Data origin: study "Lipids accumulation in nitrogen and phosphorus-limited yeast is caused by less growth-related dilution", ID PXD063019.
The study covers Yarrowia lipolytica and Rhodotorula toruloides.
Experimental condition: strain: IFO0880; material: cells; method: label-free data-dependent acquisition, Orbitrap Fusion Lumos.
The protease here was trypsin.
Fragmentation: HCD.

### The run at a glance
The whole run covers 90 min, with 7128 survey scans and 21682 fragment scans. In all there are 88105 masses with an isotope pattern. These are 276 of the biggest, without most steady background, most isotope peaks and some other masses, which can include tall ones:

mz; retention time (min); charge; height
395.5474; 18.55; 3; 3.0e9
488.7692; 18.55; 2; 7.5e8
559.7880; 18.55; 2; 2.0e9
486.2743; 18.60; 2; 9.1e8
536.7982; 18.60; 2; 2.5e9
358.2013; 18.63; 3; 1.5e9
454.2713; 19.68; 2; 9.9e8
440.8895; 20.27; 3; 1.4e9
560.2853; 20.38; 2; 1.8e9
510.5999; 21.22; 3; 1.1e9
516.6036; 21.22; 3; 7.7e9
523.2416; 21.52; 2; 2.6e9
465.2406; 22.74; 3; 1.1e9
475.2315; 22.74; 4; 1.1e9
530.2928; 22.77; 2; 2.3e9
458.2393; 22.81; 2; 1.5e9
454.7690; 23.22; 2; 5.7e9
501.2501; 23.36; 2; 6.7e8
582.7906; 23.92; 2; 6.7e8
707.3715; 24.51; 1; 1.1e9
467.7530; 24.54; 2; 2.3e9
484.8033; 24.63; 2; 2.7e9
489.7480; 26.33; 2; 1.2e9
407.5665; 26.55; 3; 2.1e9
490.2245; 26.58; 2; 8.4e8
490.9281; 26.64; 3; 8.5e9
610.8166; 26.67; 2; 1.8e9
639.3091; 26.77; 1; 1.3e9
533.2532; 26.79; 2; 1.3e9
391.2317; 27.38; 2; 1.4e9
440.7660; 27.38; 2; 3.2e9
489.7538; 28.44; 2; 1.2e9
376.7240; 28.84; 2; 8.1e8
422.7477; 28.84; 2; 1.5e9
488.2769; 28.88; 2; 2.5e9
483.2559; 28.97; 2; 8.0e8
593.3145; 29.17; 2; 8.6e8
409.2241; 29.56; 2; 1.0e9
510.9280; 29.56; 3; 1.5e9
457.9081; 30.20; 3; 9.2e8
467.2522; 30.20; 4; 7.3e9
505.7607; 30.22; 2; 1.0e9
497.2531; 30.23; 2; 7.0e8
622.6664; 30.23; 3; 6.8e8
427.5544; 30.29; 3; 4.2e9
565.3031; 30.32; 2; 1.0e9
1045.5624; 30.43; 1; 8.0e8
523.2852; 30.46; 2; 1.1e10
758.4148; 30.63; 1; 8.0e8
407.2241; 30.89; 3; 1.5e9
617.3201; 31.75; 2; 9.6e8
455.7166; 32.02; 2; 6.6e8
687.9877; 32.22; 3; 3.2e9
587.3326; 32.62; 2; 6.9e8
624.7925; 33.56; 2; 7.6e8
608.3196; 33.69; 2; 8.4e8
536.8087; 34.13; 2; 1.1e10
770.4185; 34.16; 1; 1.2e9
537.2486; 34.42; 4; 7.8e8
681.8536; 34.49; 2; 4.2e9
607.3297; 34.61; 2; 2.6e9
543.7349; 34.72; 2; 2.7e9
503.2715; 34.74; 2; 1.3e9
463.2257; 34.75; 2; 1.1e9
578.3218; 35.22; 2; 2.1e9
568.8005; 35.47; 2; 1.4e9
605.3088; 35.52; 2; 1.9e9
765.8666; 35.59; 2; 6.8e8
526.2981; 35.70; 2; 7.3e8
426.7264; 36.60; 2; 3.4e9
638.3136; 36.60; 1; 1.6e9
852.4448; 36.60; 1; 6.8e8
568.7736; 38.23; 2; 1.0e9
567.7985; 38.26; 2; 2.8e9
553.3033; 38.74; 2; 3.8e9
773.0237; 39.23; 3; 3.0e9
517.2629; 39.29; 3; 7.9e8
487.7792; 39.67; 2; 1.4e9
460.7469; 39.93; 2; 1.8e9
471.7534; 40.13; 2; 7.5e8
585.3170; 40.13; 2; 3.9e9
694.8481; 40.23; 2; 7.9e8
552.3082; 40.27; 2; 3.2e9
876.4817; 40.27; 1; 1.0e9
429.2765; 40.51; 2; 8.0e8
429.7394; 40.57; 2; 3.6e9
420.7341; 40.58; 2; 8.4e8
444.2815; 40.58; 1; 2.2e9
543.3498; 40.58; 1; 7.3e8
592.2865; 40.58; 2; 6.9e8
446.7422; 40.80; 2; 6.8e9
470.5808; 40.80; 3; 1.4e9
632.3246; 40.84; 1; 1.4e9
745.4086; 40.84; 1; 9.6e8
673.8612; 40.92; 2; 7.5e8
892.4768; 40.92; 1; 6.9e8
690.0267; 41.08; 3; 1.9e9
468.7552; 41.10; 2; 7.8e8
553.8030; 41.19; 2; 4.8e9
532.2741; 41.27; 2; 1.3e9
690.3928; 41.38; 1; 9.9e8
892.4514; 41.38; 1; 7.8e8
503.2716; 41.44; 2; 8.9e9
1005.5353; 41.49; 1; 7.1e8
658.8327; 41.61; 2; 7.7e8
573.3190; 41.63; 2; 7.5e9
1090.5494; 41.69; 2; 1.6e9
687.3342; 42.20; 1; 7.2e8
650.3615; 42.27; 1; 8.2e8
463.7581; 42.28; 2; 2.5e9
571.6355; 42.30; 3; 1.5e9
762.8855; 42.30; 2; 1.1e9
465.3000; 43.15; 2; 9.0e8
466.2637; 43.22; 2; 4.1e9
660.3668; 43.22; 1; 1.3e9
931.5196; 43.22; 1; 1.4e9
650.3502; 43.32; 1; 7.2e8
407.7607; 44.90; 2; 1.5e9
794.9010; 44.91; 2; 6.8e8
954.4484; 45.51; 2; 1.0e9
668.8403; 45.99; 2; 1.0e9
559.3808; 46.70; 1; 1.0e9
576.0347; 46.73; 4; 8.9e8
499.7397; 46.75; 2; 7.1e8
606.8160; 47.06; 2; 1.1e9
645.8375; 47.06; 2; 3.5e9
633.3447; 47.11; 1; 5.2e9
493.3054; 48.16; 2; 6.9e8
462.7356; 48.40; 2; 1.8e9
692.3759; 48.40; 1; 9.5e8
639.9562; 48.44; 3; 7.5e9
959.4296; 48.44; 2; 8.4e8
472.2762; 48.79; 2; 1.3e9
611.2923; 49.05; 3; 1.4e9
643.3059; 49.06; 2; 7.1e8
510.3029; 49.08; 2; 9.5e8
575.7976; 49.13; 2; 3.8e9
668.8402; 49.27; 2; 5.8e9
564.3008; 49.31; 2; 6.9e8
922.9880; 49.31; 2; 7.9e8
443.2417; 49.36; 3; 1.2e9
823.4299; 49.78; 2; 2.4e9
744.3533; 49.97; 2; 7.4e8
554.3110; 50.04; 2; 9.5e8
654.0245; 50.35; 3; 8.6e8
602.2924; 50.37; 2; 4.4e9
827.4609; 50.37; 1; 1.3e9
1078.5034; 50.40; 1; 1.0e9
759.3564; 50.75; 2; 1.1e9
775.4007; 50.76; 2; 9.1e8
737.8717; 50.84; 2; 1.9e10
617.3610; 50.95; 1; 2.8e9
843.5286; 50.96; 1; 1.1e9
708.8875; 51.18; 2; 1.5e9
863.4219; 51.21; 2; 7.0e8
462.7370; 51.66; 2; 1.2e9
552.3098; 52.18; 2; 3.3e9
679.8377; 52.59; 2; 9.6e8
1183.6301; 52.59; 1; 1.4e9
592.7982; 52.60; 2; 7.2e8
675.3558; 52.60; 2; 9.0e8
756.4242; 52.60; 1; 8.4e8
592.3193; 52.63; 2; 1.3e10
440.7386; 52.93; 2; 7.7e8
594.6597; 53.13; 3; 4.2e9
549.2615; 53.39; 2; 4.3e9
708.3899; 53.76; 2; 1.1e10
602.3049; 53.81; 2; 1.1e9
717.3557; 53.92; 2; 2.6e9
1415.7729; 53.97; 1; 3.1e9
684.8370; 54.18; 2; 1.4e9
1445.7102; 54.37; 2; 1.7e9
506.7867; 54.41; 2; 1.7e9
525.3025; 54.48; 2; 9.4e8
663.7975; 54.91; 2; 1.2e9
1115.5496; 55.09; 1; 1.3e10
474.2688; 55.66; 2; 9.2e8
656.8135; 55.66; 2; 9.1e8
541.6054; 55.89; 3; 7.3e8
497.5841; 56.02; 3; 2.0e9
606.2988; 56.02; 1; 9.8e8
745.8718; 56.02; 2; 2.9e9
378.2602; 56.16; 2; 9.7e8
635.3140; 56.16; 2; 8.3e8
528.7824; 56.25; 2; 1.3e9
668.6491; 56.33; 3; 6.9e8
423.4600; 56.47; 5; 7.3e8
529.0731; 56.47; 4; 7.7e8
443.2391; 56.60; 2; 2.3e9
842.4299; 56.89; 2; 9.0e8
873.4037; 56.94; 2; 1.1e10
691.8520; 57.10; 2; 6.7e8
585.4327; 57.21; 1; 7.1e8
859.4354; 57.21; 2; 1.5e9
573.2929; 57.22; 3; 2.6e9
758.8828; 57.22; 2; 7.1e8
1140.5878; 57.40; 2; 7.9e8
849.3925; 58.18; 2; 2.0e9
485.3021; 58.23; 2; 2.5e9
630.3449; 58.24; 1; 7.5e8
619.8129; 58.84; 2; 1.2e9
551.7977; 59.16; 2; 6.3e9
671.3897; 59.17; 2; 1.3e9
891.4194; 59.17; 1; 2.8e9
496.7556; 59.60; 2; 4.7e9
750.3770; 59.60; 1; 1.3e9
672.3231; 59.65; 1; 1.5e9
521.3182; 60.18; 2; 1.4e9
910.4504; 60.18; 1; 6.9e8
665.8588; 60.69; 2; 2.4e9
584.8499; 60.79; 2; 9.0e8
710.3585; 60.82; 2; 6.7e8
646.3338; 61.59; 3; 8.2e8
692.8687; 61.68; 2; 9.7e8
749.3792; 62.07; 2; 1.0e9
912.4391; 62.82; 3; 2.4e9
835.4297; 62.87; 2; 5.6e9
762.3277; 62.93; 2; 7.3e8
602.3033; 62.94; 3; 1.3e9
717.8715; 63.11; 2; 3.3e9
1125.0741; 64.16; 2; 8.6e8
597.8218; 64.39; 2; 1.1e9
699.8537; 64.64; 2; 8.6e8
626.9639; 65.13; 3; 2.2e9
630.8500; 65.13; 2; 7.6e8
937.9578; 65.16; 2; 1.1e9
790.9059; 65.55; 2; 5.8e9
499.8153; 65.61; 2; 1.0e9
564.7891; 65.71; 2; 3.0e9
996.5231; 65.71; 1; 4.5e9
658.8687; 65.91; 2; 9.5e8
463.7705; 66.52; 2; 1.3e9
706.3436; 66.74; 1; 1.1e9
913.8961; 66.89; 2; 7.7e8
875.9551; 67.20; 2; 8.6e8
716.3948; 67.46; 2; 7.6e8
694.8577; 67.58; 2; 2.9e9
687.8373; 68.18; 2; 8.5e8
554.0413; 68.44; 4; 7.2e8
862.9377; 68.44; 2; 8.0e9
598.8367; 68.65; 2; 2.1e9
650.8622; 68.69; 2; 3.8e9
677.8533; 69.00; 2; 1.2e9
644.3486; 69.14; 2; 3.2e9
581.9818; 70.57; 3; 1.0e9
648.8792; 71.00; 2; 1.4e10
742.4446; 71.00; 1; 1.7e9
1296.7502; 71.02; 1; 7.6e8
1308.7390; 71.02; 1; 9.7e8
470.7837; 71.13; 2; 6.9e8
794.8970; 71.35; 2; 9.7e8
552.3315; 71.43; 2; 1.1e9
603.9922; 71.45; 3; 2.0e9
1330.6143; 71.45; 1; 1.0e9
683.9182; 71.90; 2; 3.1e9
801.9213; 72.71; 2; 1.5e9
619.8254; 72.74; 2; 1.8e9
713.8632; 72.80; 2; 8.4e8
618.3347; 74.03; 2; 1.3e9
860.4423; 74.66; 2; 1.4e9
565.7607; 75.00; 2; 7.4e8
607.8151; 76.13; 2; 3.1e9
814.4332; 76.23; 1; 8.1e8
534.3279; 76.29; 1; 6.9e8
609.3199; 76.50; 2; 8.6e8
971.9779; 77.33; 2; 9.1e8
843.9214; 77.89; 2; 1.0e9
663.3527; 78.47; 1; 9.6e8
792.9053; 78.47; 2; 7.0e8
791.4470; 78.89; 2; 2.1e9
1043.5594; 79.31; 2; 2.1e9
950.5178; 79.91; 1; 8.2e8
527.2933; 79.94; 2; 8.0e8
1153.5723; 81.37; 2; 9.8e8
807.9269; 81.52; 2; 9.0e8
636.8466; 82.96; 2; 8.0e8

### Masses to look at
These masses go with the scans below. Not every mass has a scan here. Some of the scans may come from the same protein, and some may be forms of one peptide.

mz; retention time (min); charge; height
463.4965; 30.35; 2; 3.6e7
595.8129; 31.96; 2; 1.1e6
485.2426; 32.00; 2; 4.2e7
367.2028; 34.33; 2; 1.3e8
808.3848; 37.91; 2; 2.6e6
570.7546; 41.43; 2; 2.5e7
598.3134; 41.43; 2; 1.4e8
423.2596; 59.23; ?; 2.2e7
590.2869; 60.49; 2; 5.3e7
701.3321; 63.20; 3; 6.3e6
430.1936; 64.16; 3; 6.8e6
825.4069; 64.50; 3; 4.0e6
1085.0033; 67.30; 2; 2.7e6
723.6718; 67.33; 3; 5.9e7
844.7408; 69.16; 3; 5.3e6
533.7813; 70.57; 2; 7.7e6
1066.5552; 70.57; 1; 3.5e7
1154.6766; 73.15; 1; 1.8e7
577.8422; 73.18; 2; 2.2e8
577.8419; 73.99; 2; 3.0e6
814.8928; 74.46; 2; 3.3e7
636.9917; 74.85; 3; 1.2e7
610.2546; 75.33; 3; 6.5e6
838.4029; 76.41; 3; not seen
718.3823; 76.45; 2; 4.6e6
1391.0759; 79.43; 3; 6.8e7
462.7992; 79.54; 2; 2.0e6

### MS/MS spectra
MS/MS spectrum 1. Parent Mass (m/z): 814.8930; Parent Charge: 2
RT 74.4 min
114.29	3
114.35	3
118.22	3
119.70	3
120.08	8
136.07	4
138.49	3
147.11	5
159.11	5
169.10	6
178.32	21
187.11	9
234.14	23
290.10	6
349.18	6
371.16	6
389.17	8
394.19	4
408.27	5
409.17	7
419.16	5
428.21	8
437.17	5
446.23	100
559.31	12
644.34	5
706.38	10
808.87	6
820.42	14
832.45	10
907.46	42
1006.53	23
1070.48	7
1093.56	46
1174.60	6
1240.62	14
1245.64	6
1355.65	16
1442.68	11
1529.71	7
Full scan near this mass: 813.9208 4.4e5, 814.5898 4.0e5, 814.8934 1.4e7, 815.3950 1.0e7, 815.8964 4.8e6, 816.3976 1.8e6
Assignment: VSSDFSVSNFLPDSK - 0.99
Matched peaks: 120.08 [immonium F]; 147.11 [y1]; 159.11 [a2]; 169.10 [b2-18]; 187.11 [b2]; 234.14 [y2]; 290.10 [SSD internal]; 349.18 [y3]; 371.16 [b4-18]; 389.17 [b4]; 428.21 [y4-18]; 437.17 [SSDF internal]; 446.23 [y4]; 559.31 [y5]; 706.38 [y6]; 820.42 [y7]; 907.46 [y8]; 1006.53 [y9]; 1070.48 [b10]; 1093.56 [y10]; 1240.62 [y11]; 1355.65 [y12]; 1442.68 [y13]; 1529.71 [y14]

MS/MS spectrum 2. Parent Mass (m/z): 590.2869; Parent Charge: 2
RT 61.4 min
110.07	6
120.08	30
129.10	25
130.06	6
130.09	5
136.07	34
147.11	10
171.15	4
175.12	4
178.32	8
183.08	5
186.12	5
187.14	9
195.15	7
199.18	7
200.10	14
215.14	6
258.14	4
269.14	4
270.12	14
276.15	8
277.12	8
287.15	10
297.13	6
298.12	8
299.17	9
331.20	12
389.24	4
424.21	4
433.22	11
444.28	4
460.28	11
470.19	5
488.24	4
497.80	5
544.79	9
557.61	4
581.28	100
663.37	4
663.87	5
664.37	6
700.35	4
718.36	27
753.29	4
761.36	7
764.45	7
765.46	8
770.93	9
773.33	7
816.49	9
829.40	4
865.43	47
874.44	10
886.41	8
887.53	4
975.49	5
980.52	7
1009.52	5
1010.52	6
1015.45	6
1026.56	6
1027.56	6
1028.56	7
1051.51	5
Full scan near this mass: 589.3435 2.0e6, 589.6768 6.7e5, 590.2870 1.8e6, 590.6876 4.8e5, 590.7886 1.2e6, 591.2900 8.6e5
Assignment: QWFEEALEK - 0.99
Matched peaks: 120.08 [immonium F]; 129.10 [y1-18]; 130.09 [y1-17]; 147.11 [y1]; 258.14 [y2-18]; 276.15 [y2]; 277.12 [FE internal]; 287.15 [a2]; 297.13 [b2-18]; 298.12 [b2-17]; 389.24 [y3]; 424.21 [y7-18(2+)]; 433.22 [y7(2+)]; 460.28 [y4]; 581.28 [parent-18(2+)]; 700.35 [y6-18]; 718.36 [y6]; 773.33 [b6-18]; 865.43 [y7]; 886.41 [b7-18]; 1015.45 [b8-18]; 1051.51 [y8]

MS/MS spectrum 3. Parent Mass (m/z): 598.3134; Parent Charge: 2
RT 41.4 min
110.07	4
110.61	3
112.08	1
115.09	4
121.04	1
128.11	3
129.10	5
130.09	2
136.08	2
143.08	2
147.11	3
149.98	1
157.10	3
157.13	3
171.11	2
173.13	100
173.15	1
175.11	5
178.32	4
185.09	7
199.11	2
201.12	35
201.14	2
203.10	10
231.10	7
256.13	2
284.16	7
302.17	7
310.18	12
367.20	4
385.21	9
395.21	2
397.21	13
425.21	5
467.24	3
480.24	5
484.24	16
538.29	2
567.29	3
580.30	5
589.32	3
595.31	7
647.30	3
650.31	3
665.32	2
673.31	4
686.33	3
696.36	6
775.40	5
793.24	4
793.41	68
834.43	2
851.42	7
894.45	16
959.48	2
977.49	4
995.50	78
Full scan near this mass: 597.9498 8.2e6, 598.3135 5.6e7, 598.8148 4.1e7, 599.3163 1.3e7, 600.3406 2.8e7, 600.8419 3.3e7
Assignment: TVTTPTGLDYK - 0.99
Matched peaks: 129.10 [y1-18]; 130.09 [y1-17]; 136.08 [immonium Y]; 147.11 [y1]; 171.11 [GL internal]; 173.13 [a2]; 175.11 [TT-28 internal]; 185.09 [TT-18 internal]; 199.11 [TP internal]; 201.12 [b2]; 203.10 [TT internal]; 256.13 [PTG internal]; 284.16 [b3-18]; 302.17 [b3]; 310.18 [y2]; 385.21 [b4-18]; 397.21 [y7(2+)]; 425.21 [y3]; 484.24 [PTGLD internal]; 538.29 [y4]; 595.31 [y5]; 696.36 [y6]; 775.40 [y7-18]; 793.41 [y7]; 894.45 [y8]; 977.49 [y9-18]; 995.50 [y9]

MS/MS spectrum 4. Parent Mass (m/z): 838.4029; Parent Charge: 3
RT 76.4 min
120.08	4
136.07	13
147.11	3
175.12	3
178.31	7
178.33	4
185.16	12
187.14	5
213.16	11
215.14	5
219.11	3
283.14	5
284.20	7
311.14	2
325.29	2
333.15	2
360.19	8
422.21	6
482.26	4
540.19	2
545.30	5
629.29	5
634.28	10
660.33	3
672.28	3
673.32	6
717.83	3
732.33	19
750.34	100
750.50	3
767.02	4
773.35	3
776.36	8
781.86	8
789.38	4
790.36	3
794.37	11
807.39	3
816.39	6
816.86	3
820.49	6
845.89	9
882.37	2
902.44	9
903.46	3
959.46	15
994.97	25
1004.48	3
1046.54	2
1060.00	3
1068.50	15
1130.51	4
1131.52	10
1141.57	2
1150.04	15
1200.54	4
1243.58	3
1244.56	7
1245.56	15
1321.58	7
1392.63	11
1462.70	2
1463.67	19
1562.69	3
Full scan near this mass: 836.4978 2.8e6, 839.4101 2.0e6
Assignment: LTYFANLQQISDDVRDPDMGSK - 0.99
Matched peaks: 120.08 [immonium F]; 136.07 [immonium Y]; 147.11 [y1]; 187.14 [a2]; 215.14 [b2]; 333.15 [FAN internal]; 360.19 [b3-18]; 422.21 [y4]; 634.28 [y6]; 717.83 [y13(2+)]; 767.02 [y20(3+)]; 773.35 [y14-17(2+)]; 781.86 [y14(2+)]; 845.89 [y15(2+)]; 902.44 [y16(2+)]; 959.46 [y17(2+)]; 994.97 [y18(2+)]; 1004.48 [y9]; 1060.00 [y19-17(2+)]; 1068.50 [y19(2+)]; 1131.52 [b20-18(2+)]; 1150.04 [y20(2+)]; 1200.54 [y21(2+)]; 1321.58 [y12]; 1562.69 [y14]
Likely co-fragmented peptide: IVAFNC[+125.0477]LEDQELR (2+, m/z 837.91): 175.12 [y1]; 213.16 [b2]; 284.20 [b3]; 545.30 [y4]; 660.33 [y5]; 789.38 [y6]; 1130.51 [b9]; 1244.56 [y9]

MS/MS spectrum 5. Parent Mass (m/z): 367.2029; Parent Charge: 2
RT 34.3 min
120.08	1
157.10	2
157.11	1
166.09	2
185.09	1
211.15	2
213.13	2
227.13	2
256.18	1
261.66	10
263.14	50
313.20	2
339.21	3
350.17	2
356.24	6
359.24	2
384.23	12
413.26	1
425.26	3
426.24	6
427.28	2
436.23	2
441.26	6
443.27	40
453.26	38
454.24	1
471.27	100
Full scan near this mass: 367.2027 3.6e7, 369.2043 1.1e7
Assignment: VPGAFSR - 0.30
Matched peaks: 120.08 [immonium F]; 157.11 [y1-18]; 454.24 [b5-18]

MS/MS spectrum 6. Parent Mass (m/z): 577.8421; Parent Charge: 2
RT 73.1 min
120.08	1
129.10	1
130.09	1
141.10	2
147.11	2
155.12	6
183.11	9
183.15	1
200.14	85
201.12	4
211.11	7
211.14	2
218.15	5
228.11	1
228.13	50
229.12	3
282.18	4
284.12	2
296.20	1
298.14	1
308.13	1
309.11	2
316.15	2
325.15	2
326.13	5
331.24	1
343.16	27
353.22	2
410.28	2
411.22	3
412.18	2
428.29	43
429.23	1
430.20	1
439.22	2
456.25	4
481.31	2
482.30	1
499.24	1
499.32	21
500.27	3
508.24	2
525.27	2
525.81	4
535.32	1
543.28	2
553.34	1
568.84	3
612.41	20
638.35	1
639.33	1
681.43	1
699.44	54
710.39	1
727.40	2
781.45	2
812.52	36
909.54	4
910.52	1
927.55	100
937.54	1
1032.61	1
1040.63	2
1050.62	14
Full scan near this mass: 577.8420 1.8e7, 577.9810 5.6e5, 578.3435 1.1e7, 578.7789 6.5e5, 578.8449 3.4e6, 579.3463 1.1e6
Assignment: NLDLSLAPLAK - 0.99
Matched peaks: 129.10 [y1-18]; 130.09 [y1-17]; 147.11 [y1]; 183.15 [PL-28 internal]; 200.14 [a2]; 201.12 [y2-17]; 211.11 [b2-17]; 211.14 [PL internal]; 218.15 [y2]; 228.13 [b2]; 229.12 [LD internal]; 282.18 [LAP internal]; 298.14 [DLS-18 internal]; 316.15 [DLS internal]; 325.15 [b3-18]; 326.13 [b3-17]; 331.24 [y3]; 343.16 [b3]; 353.22 [APLA internal]; 410.28 [y4-18]; 428.29 [y4]; 429.23 [LDLS internal]; 439.22 [b4-17]; 456.25 [b4]; 482.30 [y5-17]; 499.32 [y5]; 525.27 [b5-18]; 543.28 [b5]; 568.84 [parent-18(2+)]; 612.41 [y6]; 638.35 [b6-18]; 639.33 [b6-17]; 681.43 [y7-18]; 699.44 [y7]; 727.40 [b7]; 812.52 [y8]; 909.54 [y9-18]; 910.52 [y9-17]; 927.55 [y9]; 937.54 [b9]; 1040.63 [y10]

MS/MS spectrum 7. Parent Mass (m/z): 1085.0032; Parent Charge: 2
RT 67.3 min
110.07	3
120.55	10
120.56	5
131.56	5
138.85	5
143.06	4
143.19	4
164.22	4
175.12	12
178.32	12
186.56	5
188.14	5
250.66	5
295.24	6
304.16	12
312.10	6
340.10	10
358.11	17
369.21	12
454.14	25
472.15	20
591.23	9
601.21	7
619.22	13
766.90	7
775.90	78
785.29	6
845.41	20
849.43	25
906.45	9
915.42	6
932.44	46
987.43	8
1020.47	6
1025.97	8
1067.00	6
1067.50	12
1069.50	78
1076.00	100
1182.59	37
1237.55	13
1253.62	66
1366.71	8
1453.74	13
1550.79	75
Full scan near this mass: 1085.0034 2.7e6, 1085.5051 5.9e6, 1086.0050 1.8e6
Assignment: EC[+125.0477]NFPSIAIHSGLNQEER - 0.99
Matched peaks: 110.07 [immonium H]; 175.12 [y1]; 304.16 [y2]; 340.10 [b2-18]; 358.11 [b2]; 369.21 [PSIA internal]; 454.14 [b3-18]; 472.15 [b3]; 591.23 [a4]; 601.21 [b4-18]; 619.22 [b4]; 766.90 [y14-18(2+)]; 775.90 [y14(2+)]; 785.29 [b6-18]; 845.41 [y7]; 849.43 [y15(2+)]; 906.45 [y16(2+)]; 915.42 [y8-17]; 932.44 [y8]; 987.43 [b8]; 1020.47 [y17(2+)]; 1069.50 [y9]; 1076.00 [parent-18(2+)]; 1182.59 [y10]; 1237.55 [b10]; 1253.62 [y11]; 1366.71 [y12]; 1453.74 [y13]; 1550.79 [y14]

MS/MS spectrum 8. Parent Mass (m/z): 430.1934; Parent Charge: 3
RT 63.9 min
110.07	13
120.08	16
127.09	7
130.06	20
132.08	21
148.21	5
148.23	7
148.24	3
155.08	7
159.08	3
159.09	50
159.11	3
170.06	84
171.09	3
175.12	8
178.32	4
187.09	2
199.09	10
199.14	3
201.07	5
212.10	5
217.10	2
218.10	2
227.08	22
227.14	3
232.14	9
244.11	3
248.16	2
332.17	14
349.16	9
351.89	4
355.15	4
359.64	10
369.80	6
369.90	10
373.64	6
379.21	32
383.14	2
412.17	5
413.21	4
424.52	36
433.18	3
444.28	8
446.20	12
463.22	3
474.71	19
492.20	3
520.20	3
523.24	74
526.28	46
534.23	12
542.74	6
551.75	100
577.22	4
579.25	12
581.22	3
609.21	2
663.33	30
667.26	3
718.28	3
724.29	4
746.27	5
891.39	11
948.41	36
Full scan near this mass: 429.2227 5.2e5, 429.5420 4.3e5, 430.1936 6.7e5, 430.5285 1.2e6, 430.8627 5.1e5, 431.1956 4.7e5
Assignment: WGPGC[+125.0477]HFFGR - 0.99
Matched peaks: 110.07 [immonium H]; 120.08 [immonium F]; 127.09 [GP-28 internal]; 155.08 [GP internal]; 159.09 [immonium W]; 175.12 [y1]; 212.10 [GPG internal]; 232.14 [y2]; 244.11 [b2]; 332.17 [y5(2+)]; 349.16 [y8(3+)]; 379.21 [y3]; 383.14 [PGC[+125.0477] internal]; 424.52 [parent-17(3+)]; 446.20 [y6(2+)]; 474.71 [y7(2+)]; 520.20 [PGC[+125.0477]H internal]; 523.24 [y8(2+)]; 526.28 [y4]; 551.75 [y9(2+)]; 663.33 [y5]; 891.39 [y6]; 948.41 [y7]

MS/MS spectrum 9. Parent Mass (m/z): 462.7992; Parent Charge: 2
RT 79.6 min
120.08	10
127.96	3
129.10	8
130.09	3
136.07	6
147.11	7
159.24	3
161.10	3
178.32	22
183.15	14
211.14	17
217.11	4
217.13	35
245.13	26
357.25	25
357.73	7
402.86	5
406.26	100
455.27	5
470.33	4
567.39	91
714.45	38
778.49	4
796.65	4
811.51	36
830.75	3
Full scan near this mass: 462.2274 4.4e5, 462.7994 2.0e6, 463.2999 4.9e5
Assignment: IPFPLPLK - 0.98
Matched peaks: 120.08 [immonium F]; 129.10 [y1-18]; 130.09 [y1-17]; 147.11 [y1]; 183.15 [a2]; 211.14 [b2]; 217.13 [PF-28 internal]; 245.13 [PF internal]; 357.25 [y3]; 357.73 [y6(2+)]; 406.26 [y7(2+)]; 455.27 [b4]; 470.33 [y4]; 567.39 [y5]; 714.45 [y6]; 778.49 [b7]; 811.51 [y7]

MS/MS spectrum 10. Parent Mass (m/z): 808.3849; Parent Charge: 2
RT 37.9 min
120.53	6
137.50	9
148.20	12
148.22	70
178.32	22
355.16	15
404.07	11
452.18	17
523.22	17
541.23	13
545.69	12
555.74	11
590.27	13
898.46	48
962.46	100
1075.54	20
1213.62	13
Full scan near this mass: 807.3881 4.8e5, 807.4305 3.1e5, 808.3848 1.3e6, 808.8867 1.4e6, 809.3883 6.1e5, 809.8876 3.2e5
Assignment: EGPGEAIPVQDM[+15.9949]TGAK - 0.60
Matched peaks: 355.16 [PGEA internal]; 452.18 [b5-18]; 523.22 [b6-18]; 541.23 [b6]; 898.46 [y9-64]; 962.46 [y9]; 1075.54 [y10]

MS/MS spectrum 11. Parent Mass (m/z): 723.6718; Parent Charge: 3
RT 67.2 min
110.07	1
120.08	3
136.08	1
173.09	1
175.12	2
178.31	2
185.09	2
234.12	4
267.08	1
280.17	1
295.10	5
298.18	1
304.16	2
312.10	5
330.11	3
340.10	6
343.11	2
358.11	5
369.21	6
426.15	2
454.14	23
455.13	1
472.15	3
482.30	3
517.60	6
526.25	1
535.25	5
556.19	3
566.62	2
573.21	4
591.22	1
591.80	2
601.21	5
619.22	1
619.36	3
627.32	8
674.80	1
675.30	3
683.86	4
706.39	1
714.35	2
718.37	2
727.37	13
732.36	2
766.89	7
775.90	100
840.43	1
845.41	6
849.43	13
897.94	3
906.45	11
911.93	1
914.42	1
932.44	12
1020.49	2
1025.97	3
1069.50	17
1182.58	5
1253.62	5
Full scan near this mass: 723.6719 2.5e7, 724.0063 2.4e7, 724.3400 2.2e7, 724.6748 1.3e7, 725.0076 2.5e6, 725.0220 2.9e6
The same neutral mass as scan 7, at another charge and at about the same time. The peaks in common include scan 7's y8, y9, y10, y11, y14(2+), y15(2+), y16(2+) and y17(2+).
Assignment: EC[+125.0477]NFPSIAIHSGLNQEER - 0.99
Matched peaks: 110.07 [immonium H]; 120.08 [immonium F]; 175.12 [y1]; 185.09 [PS internal]; 280.17 [PSI-18 internal]; 298.18 [PSI internal]; 304.16 [y2]; 330.11 [a2]; 340.10 [b2-18]; 343.11 [C[+125.0477]N internal]; 358.11 [b2]; 369.21 [PSIA internal]; 454.14 [b3-18]; 455.13 [b3-17]; 472.15 [b3]; 482.30 [PSIAI internal]; 526.25 [y9-18(2+)]; 535.25 [y9(2+)]; 566.62 [y15(3+)]; 591.22 [a4]; 591.80 [y10(2+)]; 601.21 [b4-18]; 619.22 [b4]; 619.36 [PSIAIH internal]; 627.32 [y11(2+)]; 675.30 [y5]; 683.86 [y12(2+)]; 718.37 [y13-18(2+)]; 727.37 [y13(2+)]; 766.89 [y14-18(2+)]; 775.90 [y14(2+)]; 840.43 [y15-18(2+)]; 845.41 [y7]; 849.43 [y15(2+)]; 897.94 [y16-17(2+)]; 906.45 [y16(2+)]; 914.42 [y8-18]; 932.44 [y8]; 1020.49 [y17(2+)]; 1069.50 [y9]; 1182.58 [y10]; 1253.62 [y11]

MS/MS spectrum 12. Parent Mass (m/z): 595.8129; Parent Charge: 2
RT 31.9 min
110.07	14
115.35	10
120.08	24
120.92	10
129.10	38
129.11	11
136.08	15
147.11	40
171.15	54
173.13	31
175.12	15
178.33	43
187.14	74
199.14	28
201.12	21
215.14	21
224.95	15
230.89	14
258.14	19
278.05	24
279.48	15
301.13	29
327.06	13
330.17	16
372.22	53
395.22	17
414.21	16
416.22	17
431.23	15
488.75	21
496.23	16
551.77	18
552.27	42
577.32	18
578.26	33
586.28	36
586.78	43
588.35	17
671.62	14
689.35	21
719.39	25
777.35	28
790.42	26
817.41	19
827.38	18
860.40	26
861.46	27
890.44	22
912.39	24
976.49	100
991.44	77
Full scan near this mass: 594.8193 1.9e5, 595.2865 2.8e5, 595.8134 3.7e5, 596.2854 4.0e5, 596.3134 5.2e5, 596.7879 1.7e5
Assignment: TLDAAMEGVRK - 0.95
Matched peaks: 129.10 [y1-18]; 147.11 [y1]; 187.14 [a2]; 215.14 [b2]; 330.17 [b3]; 488.75 [y9(2+)]; 588.35 [y5]; 719.39 [y6]; 790.42 [y7]; 861.46 [y8]; 976.49 [y9]

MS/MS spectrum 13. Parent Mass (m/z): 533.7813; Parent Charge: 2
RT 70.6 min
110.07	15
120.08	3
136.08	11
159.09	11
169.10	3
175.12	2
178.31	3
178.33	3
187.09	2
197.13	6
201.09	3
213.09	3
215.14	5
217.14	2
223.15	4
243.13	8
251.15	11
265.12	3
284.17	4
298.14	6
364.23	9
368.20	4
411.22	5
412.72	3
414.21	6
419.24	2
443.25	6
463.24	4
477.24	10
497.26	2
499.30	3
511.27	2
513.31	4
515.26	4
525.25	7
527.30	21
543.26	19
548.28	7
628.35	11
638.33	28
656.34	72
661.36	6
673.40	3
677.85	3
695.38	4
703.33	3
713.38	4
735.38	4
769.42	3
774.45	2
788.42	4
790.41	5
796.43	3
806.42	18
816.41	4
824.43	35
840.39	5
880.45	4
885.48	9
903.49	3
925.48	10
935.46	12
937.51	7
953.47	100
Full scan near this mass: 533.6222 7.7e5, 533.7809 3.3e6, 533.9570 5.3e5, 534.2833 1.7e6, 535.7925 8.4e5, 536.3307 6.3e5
Assignment: EIYLEPFR - 0.98
Matched peaks: 120.08 [immonium F]; 136.08 [immonium Y]; 175.12 [y1]; 215.14 [a2]; 243.13 [b2]; 412.72 [y6(2+)]; 419.24 [y3]; 548.28 [y4]; 661.36 [y5]; 806.42 [y6-18]; 824.43 [y6]; 937.51 [y7]

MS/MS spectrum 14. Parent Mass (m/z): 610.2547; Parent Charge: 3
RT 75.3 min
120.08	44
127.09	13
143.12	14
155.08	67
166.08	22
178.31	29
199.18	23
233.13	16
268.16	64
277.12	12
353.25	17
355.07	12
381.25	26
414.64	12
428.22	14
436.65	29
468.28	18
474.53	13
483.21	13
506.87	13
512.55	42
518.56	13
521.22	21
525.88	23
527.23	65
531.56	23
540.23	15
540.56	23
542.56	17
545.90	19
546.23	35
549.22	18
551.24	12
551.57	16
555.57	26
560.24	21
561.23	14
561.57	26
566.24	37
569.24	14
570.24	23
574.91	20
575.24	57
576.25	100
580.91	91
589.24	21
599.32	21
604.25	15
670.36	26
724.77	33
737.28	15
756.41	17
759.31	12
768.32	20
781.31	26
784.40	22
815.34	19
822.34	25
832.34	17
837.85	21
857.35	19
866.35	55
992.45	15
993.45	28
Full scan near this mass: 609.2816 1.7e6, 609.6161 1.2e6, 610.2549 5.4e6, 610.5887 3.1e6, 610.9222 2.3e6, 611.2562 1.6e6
Assignment: not identified

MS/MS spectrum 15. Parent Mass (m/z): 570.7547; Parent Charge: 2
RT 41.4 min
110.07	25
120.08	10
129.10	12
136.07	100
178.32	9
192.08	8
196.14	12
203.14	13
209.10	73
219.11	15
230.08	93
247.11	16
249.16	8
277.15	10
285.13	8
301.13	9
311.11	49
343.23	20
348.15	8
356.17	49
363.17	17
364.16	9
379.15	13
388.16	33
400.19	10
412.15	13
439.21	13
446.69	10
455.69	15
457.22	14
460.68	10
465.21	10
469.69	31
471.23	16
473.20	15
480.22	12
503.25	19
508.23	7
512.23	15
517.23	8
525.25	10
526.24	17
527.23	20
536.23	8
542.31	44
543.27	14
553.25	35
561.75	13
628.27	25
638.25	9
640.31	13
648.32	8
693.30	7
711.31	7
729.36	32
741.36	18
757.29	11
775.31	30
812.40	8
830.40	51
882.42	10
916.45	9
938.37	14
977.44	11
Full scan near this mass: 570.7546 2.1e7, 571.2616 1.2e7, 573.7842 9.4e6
Assignment: YM[+15.9949]TPEHYLA - 0.99
Matched peaks: 110.07 [immonium H]; 136.07 [immonium Y]; 203.14 [y2]; 247.11 [b2-64]; 249.16 [YL-28 internal]; 277.15 [YL internal]; 301.13 [HY internal]; 311.11 [b2]; 348.15 [b3-64]; 364.16 [PEH internal]; 379.15 [b6-18(2+)]; 388.16 [b6(2+)]; 412.15 [b3]; 460.68 [b7-18(2+)]; 465.21 [TPEH internal]; 469.69 [b7(2+)]; 480.22 [y8-18(2+)]; 517.23 [b8-18(2+)]; 527.23 [PEHY internal]; 561.75 [parent-18(2+)]; 638.25 [b5]; 640.31 [PEHYL internal]; 711.31 [b6-64]; 729.36 [y6]; 757.29 [b6-18]; 775.31 [b6]; 812.40 [y7-18]; 830.40 [y7]; 938.37 [b7]; 977.44 [y8]

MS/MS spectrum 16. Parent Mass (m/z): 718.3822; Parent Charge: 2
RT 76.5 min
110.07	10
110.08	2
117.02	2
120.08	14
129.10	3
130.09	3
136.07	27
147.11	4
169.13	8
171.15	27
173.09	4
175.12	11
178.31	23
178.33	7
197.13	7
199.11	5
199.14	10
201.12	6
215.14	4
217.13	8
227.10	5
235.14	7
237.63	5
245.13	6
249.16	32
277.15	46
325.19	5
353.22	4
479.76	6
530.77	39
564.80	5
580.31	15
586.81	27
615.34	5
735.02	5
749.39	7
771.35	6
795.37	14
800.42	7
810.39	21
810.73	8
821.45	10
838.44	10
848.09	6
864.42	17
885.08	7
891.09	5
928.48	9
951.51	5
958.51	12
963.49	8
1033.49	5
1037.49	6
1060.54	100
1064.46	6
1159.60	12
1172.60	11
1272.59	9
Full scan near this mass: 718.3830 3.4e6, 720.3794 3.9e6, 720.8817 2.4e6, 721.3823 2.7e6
Assignment: YIVPVDFNAIER - 0.95
Matched peaks: 120.08 [immonium F]; 136.07 [immonium Y]; 169.13 [VP-28 internal]; 175.12 [y1]; 197.13 [VP internal]; 249.16 [a2]; 277.15 [b2]; 530.77 [y9(2+)]; 580.31 [y10(2+)]; 749.39 [y6]; 864.42 [y7]; 963.49 [y8]; 1060.54 [y9]; 1159.60 [y10]

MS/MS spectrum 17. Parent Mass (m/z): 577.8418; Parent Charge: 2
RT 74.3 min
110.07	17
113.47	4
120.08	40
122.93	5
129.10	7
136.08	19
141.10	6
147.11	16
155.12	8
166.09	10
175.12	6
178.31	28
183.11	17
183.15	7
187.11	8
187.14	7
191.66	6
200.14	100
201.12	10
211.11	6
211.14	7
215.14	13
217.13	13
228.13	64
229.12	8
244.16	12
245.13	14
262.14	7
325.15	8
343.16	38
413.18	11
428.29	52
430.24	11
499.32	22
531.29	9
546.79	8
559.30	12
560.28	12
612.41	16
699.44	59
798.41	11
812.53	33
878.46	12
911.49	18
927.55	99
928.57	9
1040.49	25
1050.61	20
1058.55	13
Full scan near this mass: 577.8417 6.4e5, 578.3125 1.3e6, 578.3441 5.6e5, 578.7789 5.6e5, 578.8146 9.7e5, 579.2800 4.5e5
Same precursor as scan 6. Shared peaks include scan 6's b3, y1, y4, y5, y6, y7, y8 and y9.
Assignment: NLDLSLAPLAK - 0.99
Matched peaks: 129.10 [y1-18]; 147.11 [y1]; 183.15 [PL-28 internal]; 200.14 [a2]; 201.12 [y2-17]; 211.11 [b2-17]; 211.14 [PL internal]; 228.13 [b2]; 229.12 [LD internal]; 325.15 [b3-18]; 343.16 [b3]; 428.29 [y4]; 499.32 [y5]; 612.41 [y6]; 699.44 [y7]; 812.53 [y8]; 927.55 [y9]

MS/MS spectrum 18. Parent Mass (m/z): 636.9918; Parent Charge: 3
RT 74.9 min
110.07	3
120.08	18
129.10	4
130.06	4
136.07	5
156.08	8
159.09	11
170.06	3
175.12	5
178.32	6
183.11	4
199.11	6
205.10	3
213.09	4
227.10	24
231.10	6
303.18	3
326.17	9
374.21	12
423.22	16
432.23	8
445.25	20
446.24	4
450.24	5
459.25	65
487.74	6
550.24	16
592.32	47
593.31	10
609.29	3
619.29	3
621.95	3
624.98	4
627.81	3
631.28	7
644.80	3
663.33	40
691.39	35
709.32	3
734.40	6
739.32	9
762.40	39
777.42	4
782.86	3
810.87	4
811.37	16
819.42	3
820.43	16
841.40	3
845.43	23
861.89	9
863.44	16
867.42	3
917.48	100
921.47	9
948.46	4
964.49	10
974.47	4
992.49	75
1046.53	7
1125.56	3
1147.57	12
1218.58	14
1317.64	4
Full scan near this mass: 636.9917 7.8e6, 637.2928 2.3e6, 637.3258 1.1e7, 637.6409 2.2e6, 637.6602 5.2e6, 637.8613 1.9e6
Assignment: RMFDLVTEPEVFAAQR - 0.99
Matched peaks: 120.08 [immonium F]; 175.12 [y1]; 199.11 [EP-28 internal]; 213.09 [TE-18 internal]; 227.10 [EP internal]; 231.10 [TE internal]; 303.18 [y2]; 326.17 [PEV internal]; 374.21 [y3]; 423.22 [b7-18(2+)]; 432.23 [b7(2+)]; 445.25 [y4]; 450.24 [y8-18(2+)]; 459.25 [y8(2+)]; 487.74 [b8-18(2+)]; 550.24 [b4]; 592.32 [y5]; 663.33 [b5]; 691.39 [y6]; 734.40 [a6]; 762.40 [b6]; 820.43 [y7]; 845.43 [b7-18]; 863.44 [b7]; 917.48 [y8]; 964.49 [a8]; 992.49 [b8]; 1046.53 [y9]; 1147.57 [y10]; 1218.58 [b10]; 1317.64 [b11]

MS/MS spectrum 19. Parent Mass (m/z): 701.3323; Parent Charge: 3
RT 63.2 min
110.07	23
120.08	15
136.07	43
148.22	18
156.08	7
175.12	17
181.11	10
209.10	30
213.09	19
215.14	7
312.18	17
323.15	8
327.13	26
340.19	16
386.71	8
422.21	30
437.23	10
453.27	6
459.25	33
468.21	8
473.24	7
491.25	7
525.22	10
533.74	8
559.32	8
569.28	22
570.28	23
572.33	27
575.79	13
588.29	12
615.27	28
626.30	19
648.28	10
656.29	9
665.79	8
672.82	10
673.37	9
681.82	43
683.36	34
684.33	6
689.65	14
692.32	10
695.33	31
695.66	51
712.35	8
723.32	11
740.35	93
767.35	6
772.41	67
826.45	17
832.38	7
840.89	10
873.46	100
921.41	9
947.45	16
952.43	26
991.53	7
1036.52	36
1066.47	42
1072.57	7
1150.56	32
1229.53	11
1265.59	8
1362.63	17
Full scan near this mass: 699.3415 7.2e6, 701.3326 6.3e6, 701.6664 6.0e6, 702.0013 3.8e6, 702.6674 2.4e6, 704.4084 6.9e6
Assignment: HANVFGNPDNYTAELFHR - 0.99
Matched peaks: 110.07 [immonium H]; 120.08 [immonium F]; 136.07 [immonium Y]; 175.12 [y1]; 181.11 [a2]; 209.10 [b2]; 213.09 [PD internal]; 312.18 [y2]; 323.15 [b3]; 327.13 [NPD internal]; 386.71 [y6(2+)]; 422.21 [b4]; 437.23 [y7(2+)]; 459.25 [y3]; 468.21 [b9-17(2+)]; 525.22 [b10-17(2+)]; 533.74 [b10(2+)]; 569.28 [b5]; 572.33 [y4]; 575.79 [y9(2+)]; 615.27 [b11(2+)]; 626.30 [b6]; 665.79 [b12(2+)]; 672.82 [y11-18(2+)]; 681.82 [y11(2+)]; 683.36 [y5-18]; 695.33 [parent-18(3+)]; 695.66 [parent-17(3+)]; 712.35 [a7]; 723.32 [b7-17]; 740.35 [b7]; 767.35 [y13(2+)]; 772.41 [y6]; 832.38 [y14-17(2+)]; 840.89 [y14(2+)]; 873.46 [y7]; 947.45 [y16(2+)]; 952.43 [b9]; 1036.52 [y8]; 1066.47 [b10]; 1150.56 [y9]; 1229.53 [b11]; 1265.59 [y10]; 1362.63 [y11]

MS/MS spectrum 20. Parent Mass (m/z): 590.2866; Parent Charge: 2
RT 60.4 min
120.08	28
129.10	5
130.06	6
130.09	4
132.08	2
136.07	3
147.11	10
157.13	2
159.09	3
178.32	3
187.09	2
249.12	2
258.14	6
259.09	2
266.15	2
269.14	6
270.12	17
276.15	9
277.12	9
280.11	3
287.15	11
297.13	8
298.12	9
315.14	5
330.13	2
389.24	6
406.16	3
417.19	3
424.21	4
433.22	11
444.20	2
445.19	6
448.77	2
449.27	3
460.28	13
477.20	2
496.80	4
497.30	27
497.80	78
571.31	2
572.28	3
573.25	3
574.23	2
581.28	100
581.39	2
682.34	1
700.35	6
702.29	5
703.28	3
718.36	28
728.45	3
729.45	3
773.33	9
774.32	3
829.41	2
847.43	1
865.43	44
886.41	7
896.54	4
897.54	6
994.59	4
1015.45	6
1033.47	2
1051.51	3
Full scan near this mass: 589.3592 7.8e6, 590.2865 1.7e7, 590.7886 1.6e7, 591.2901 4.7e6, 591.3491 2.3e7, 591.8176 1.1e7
Same precursor as scan 2. The peaks in common include that scan's y1, y2, y3, y4, y6, y7, y7(2+) and y8.
Assignment: QWFEEALEK - 0.99
Matched peaks: 120.08 [immonium F]; 129.10 [y1-18]; 130.09 [y1-17]; 147.11 [y1]; 159.09 [immonium W]; 249.12 [FE-28 internal]; 258.14 [y2-18]; 259.09 [EE internal]; 276.15 [y2]; 277.12 [FE internal]; 287.15 [a2]; 297.13 [b2-18]; 298.12 [b2-17]; 315.14 [b2]; 330.13 [EEA internal]; 389.24 [y3]; 406.16 [FEE internal]; 424.21 [y7-18(2+)]; 433.22 [y7(2+)]; 444.20 [b3-18]; 445.19 [b3-17]; 460.28 [y4]; 477.20 [FEEA internal]; 571.31 [y5-18]; 573.25 [b4-18]; 574.23 [b4-17]; 581.28 [parent-18(2+)]; 700.35 [y6-18]; 702.29 [b5-18]; 703.28 [b5-17]; 718.36 [y6]; 773.33 [b6-18]; 847.43 [y7-18]; 865.43 [y7]; 886.41 [b7-18]; 1015.45 [b8-18]; 1051.51 [y8]

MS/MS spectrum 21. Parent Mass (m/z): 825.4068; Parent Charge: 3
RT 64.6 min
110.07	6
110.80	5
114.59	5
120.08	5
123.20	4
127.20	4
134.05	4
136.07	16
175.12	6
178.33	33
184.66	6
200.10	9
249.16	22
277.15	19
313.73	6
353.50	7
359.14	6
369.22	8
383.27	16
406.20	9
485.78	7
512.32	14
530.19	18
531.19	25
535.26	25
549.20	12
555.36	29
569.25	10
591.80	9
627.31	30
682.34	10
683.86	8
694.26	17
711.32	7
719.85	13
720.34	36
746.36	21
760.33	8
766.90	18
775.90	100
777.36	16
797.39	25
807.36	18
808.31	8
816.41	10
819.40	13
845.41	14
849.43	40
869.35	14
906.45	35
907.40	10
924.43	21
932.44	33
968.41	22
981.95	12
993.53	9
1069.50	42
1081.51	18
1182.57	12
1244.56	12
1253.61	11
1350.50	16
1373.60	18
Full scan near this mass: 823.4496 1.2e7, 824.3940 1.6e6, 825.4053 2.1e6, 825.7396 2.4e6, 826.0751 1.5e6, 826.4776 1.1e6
Compared with scan 11, the neutral mass is about 305.20 Da heavier. Recurring here: that scan's y10, y10(2+), y11, y11(2+), y12(2+), y14(2+), y15(2+) and y16(2+). Shifted by that mass: that scan's b3 to 777.36 (b6 here), b4 to 924.43 (b7 here).
Assignment: LLREC[+47.9847]NFPSIAIHSGLNQEER - 0.90
Matched peaks: 110.07 [immonium H]; 120.08 [immonium F]; 175.12 [y1]; 383.27 [b3]; 512.32 [b4]; 535.26 [y9(2+)]; 591.80 [y10(2+)]; 627.31 [y11(2+)]; 683.86 [y12(2+)]; 760.33 [b6-17]; 766.90 [y14-18(2+)]; 775.90 [y14(2+)]; 777.36 [b6]; 819.40 [parent-18(3+)]; 845.41 [y7]; 849.43 [y15(2+)]; 906.45 [y16(2+)]; 907.40 [b7-17]; 924.43 [b7]; 932.44 [y8]; 981.95 [y17(2+)]; 1069.50 [y9]; 1182.57 [y10]; 1253.61 [y11]

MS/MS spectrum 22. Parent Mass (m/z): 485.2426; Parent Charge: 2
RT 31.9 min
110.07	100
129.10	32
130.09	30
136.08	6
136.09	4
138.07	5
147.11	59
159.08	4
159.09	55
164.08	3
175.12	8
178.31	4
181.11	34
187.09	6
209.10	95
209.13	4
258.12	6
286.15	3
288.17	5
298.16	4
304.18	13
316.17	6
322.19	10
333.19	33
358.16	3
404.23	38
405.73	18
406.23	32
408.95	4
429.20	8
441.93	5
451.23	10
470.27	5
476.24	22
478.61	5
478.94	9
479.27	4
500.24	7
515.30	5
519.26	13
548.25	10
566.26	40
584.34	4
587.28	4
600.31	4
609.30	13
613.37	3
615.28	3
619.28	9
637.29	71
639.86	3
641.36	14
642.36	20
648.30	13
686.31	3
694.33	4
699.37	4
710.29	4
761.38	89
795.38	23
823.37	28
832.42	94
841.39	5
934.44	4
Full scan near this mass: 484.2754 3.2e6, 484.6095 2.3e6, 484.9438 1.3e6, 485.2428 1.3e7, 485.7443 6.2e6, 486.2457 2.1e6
Assignment: HALEDAWK - 0.99
Matched peaks: 110.07 [immonium H]; 129.10 [y1-18]; 130.09 [y1-17]; 147.11 [y1]; 159.09 [immonium W]; 181.11 [a2]; 209.10 [b2]; 258.12 [AW internal]; 304.18 [b3-18]; 316.17 [y2-17]; 322.19 [b3]; 333.19 [y2]; 358.16 [LED internal]; 404.23 [y3]; 429.20 [ALED internal]; 451.23 [b4]; 476.24 [parent-18(2+)]; 519.26 [y4]; 548.25 [b5-18]; 566.26 [b5]; 609.30 [a6]; 619.28 [b6-18]; 637.29 [b6]; 648.30 [y5]; 761.38 [y6]; 795.38 [a7]; 823.37 [b7]; 832.42 [y7]

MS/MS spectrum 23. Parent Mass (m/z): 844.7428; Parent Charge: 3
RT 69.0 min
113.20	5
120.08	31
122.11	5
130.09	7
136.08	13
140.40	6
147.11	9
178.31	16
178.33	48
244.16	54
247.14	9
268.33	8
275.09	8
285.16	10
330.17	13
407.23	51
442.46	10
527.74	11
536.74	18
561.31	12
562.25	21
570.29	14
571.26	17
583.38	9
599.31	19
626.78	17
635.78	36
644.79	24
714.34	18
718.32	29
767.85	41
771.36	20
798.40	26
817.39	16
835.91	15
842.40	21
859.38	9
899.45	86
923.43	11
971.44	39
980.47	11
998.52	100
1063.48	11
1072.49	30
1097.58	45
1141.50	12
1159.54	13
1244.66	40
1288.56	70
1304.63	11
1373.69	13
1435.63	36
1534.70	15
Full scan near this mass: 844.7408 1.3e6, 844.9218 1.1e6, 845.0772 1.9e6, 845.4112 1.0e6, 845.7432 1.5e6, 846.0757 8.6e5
Assignment: REELAN[+0.9840]GAETSEFVVTEVYYPK - 0.99
Matched peaks: 120.08 [immonium F]; 130.09 [y1-17]; 136.08 [immonium Y]; 147.11 [y1]; 244.16 [y2]; 247.14 [FV internal]; 330.17 [VTE internal]; 407.23 [y3]; 527.74 [b10-18(2+)]; 536.74 [b10(2+)]; 570.29 [y4]; 571.26 [b11-18(2+)]; 599.31 [b5]; 635.78 [b12-18(2+)]; 644.79 [b12(2+)]; 714.34 [b6]; 718.32 [b13(2+)]; 767.85 [b14(2+)]; 771.36 [b7]; 798.40 [y6]; 817.39 [b15(2+)]; 842.40 [b8]; 859.38 [b16-17(2+)]; 899.45 [y7]; 923.43 [b17-18(2+)]; 971.44 [b9]; 998.52 [y8]; 1072.49 [b10]; 1097.58 [y9]; 1141.50 [b11-18]; 1159.54 [b11]; 1244.66 [y10]; 1288.56 [b12]; 1373.69 [y11]; 1435.63 [b13]; 1534.70 [b14]

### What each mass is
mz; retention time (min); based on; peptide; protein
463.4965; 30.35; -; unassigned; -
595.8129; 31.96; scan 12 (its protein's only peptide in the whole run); TLDAAMEGVRK; RHTO0S01e01354g1_1 (A0A061ALD8) (rests on one peptide)
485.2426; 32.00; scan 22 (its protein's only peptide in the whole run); HALEDAWK; Transmembrane protein (A0A2T0AGI5) (rests on one peptide)
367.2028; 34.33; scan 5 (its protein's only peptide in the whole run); VPGAFSR (only a guess); Proteophosphoglycan ppg4 (A0A511KBL5), if the peptide is right (rests on one peptide)
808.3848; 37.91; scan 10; EGPGEAIPVQDM[+15.9949]TGAK (uncertain); Putative cystathionine gamma-synthase (A0A0K3CQE2), if the peptide is right
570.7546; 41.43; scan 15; YM[+15.9949]TPEHYLA; Putative cystathionine gamma-synthase (A0A0K3CQE2)
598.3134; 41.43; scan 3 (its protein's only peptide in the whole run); TVTTPTGLDYK; uracil phosphoribosyltransferase (A0A511KDC1) (rests on one peptide)
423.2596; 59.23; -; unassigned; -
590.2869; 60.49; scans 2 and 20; QWFEEALEK; Putative cystathionine gamma-synthase (A0A0K3CQE2)
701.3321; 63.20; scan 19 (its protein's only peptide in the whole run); HANVFGNPDNYTAELFHR; Ribosomal lysine N-methyltransferase 4 (A0A2T0AD04) (rests on one peptide)
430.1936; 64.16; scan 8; WGPGC[+125.0477]HFFGR; Putative cystathionine gamma-synthase (A0A0K3CQE2)
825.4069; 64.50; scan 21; LLREC[+47.9847]NFPSIAIHSGLNQEER; ATP-dependent RNA helicase SUB2 (A0A061B046)
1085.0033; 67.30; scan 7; EC[+125.0477]NFPSIAIHSGLNQEER; ATP-dependent RNA helicase SUB2 (A0A061B046)
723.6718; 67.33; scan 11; EC[+125.0477]NFPSIAIHSGLNQEER; ATP-dependent RNA helicase SUB2 (A0A061B046)
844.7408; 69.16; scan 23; REELAN[+0.9840]GAETSEFVVTEVYYPK; Putative cystathionine gamma-synthase (A0A0K3CQE2)
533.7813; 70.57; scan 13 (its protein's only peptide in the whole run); EIYLEPFR; beta-glucosidase (A0A511KBG9) (rests on one peptide)
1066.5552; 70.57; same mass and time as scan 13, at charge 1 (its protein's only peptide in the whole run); EIYLEPFR; beta-glucosidase (A0A511KBG9) (rests on one peptide)
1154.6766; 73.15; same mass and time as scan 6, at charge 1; NLDLSLAPLAK; Putative cystathionine gamma-synthase (A0A0K3CQE2)
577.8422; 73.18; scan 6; NLDLSLAPLAK; Putative cystathionine gamma-synthase (A0A0K3CQE2)
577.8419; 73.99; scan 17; NLDLSLAPLAK; Putative cystathionine gamma-synthase (A0A0K3CQE2)
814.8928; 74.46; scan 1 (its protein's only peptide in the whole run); VSSDFSVSNFLPDSK; BY PROTMAP: gi|472584437|gb|EMS22031.1| vacuolar import and degradation protein [Rhodosporidium toruloides NP11] (A0A0K3CSF1) (rests on one peptide)
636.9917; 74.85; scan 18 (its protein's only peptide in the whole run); RMFDLVTEPEVFAAQR; DASH complex subunit SPC19 (A0A0K3C8J0) (rests on one peptide)
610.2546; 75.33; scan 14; unassigned; -
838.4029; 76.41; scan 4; LTYFANLQQISDDVRDPDMGSK; Proteophosphoglycan 5 (A0A0K3CT12)
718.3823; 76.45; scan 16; YIVPVDFNAIER; Proteophosphoglycan 5 (A0A0K3CT12)
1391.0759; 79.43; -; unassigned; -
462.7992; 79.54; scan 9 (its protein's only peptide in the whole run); IPFPLPLK; ER membrane protein complex subunit 3 (A0A061BBS3) (rests on one peptide)

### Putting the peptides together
- Scans 2, 6, 8, 15, 17, 20 and 23: 5 peptides of Putative cystathionine gamma-synthase (FGENESH: predicted gene_16.105, A0A0K3CQE2). These scans cover residues 350-360, 452-461, 629-659 and 750-758 of its 774 residues. Scan 10 may belong here too.
- Scans 4 and 16: 2 peptides of Proteophosphoglycan 5 (FGENESH: predicted gene_13.32, A0A0K3CT12). These scans cover residues 807-818 and 1417-1438 of its 1859 residues.
- Scans 7, 11 and 21: 2 peptides of ATP-dependent RNA helicase SUB2 (RHTO0S_05e02608g, A0A061B046). These scans cover residues 321-341 of its 441 residues.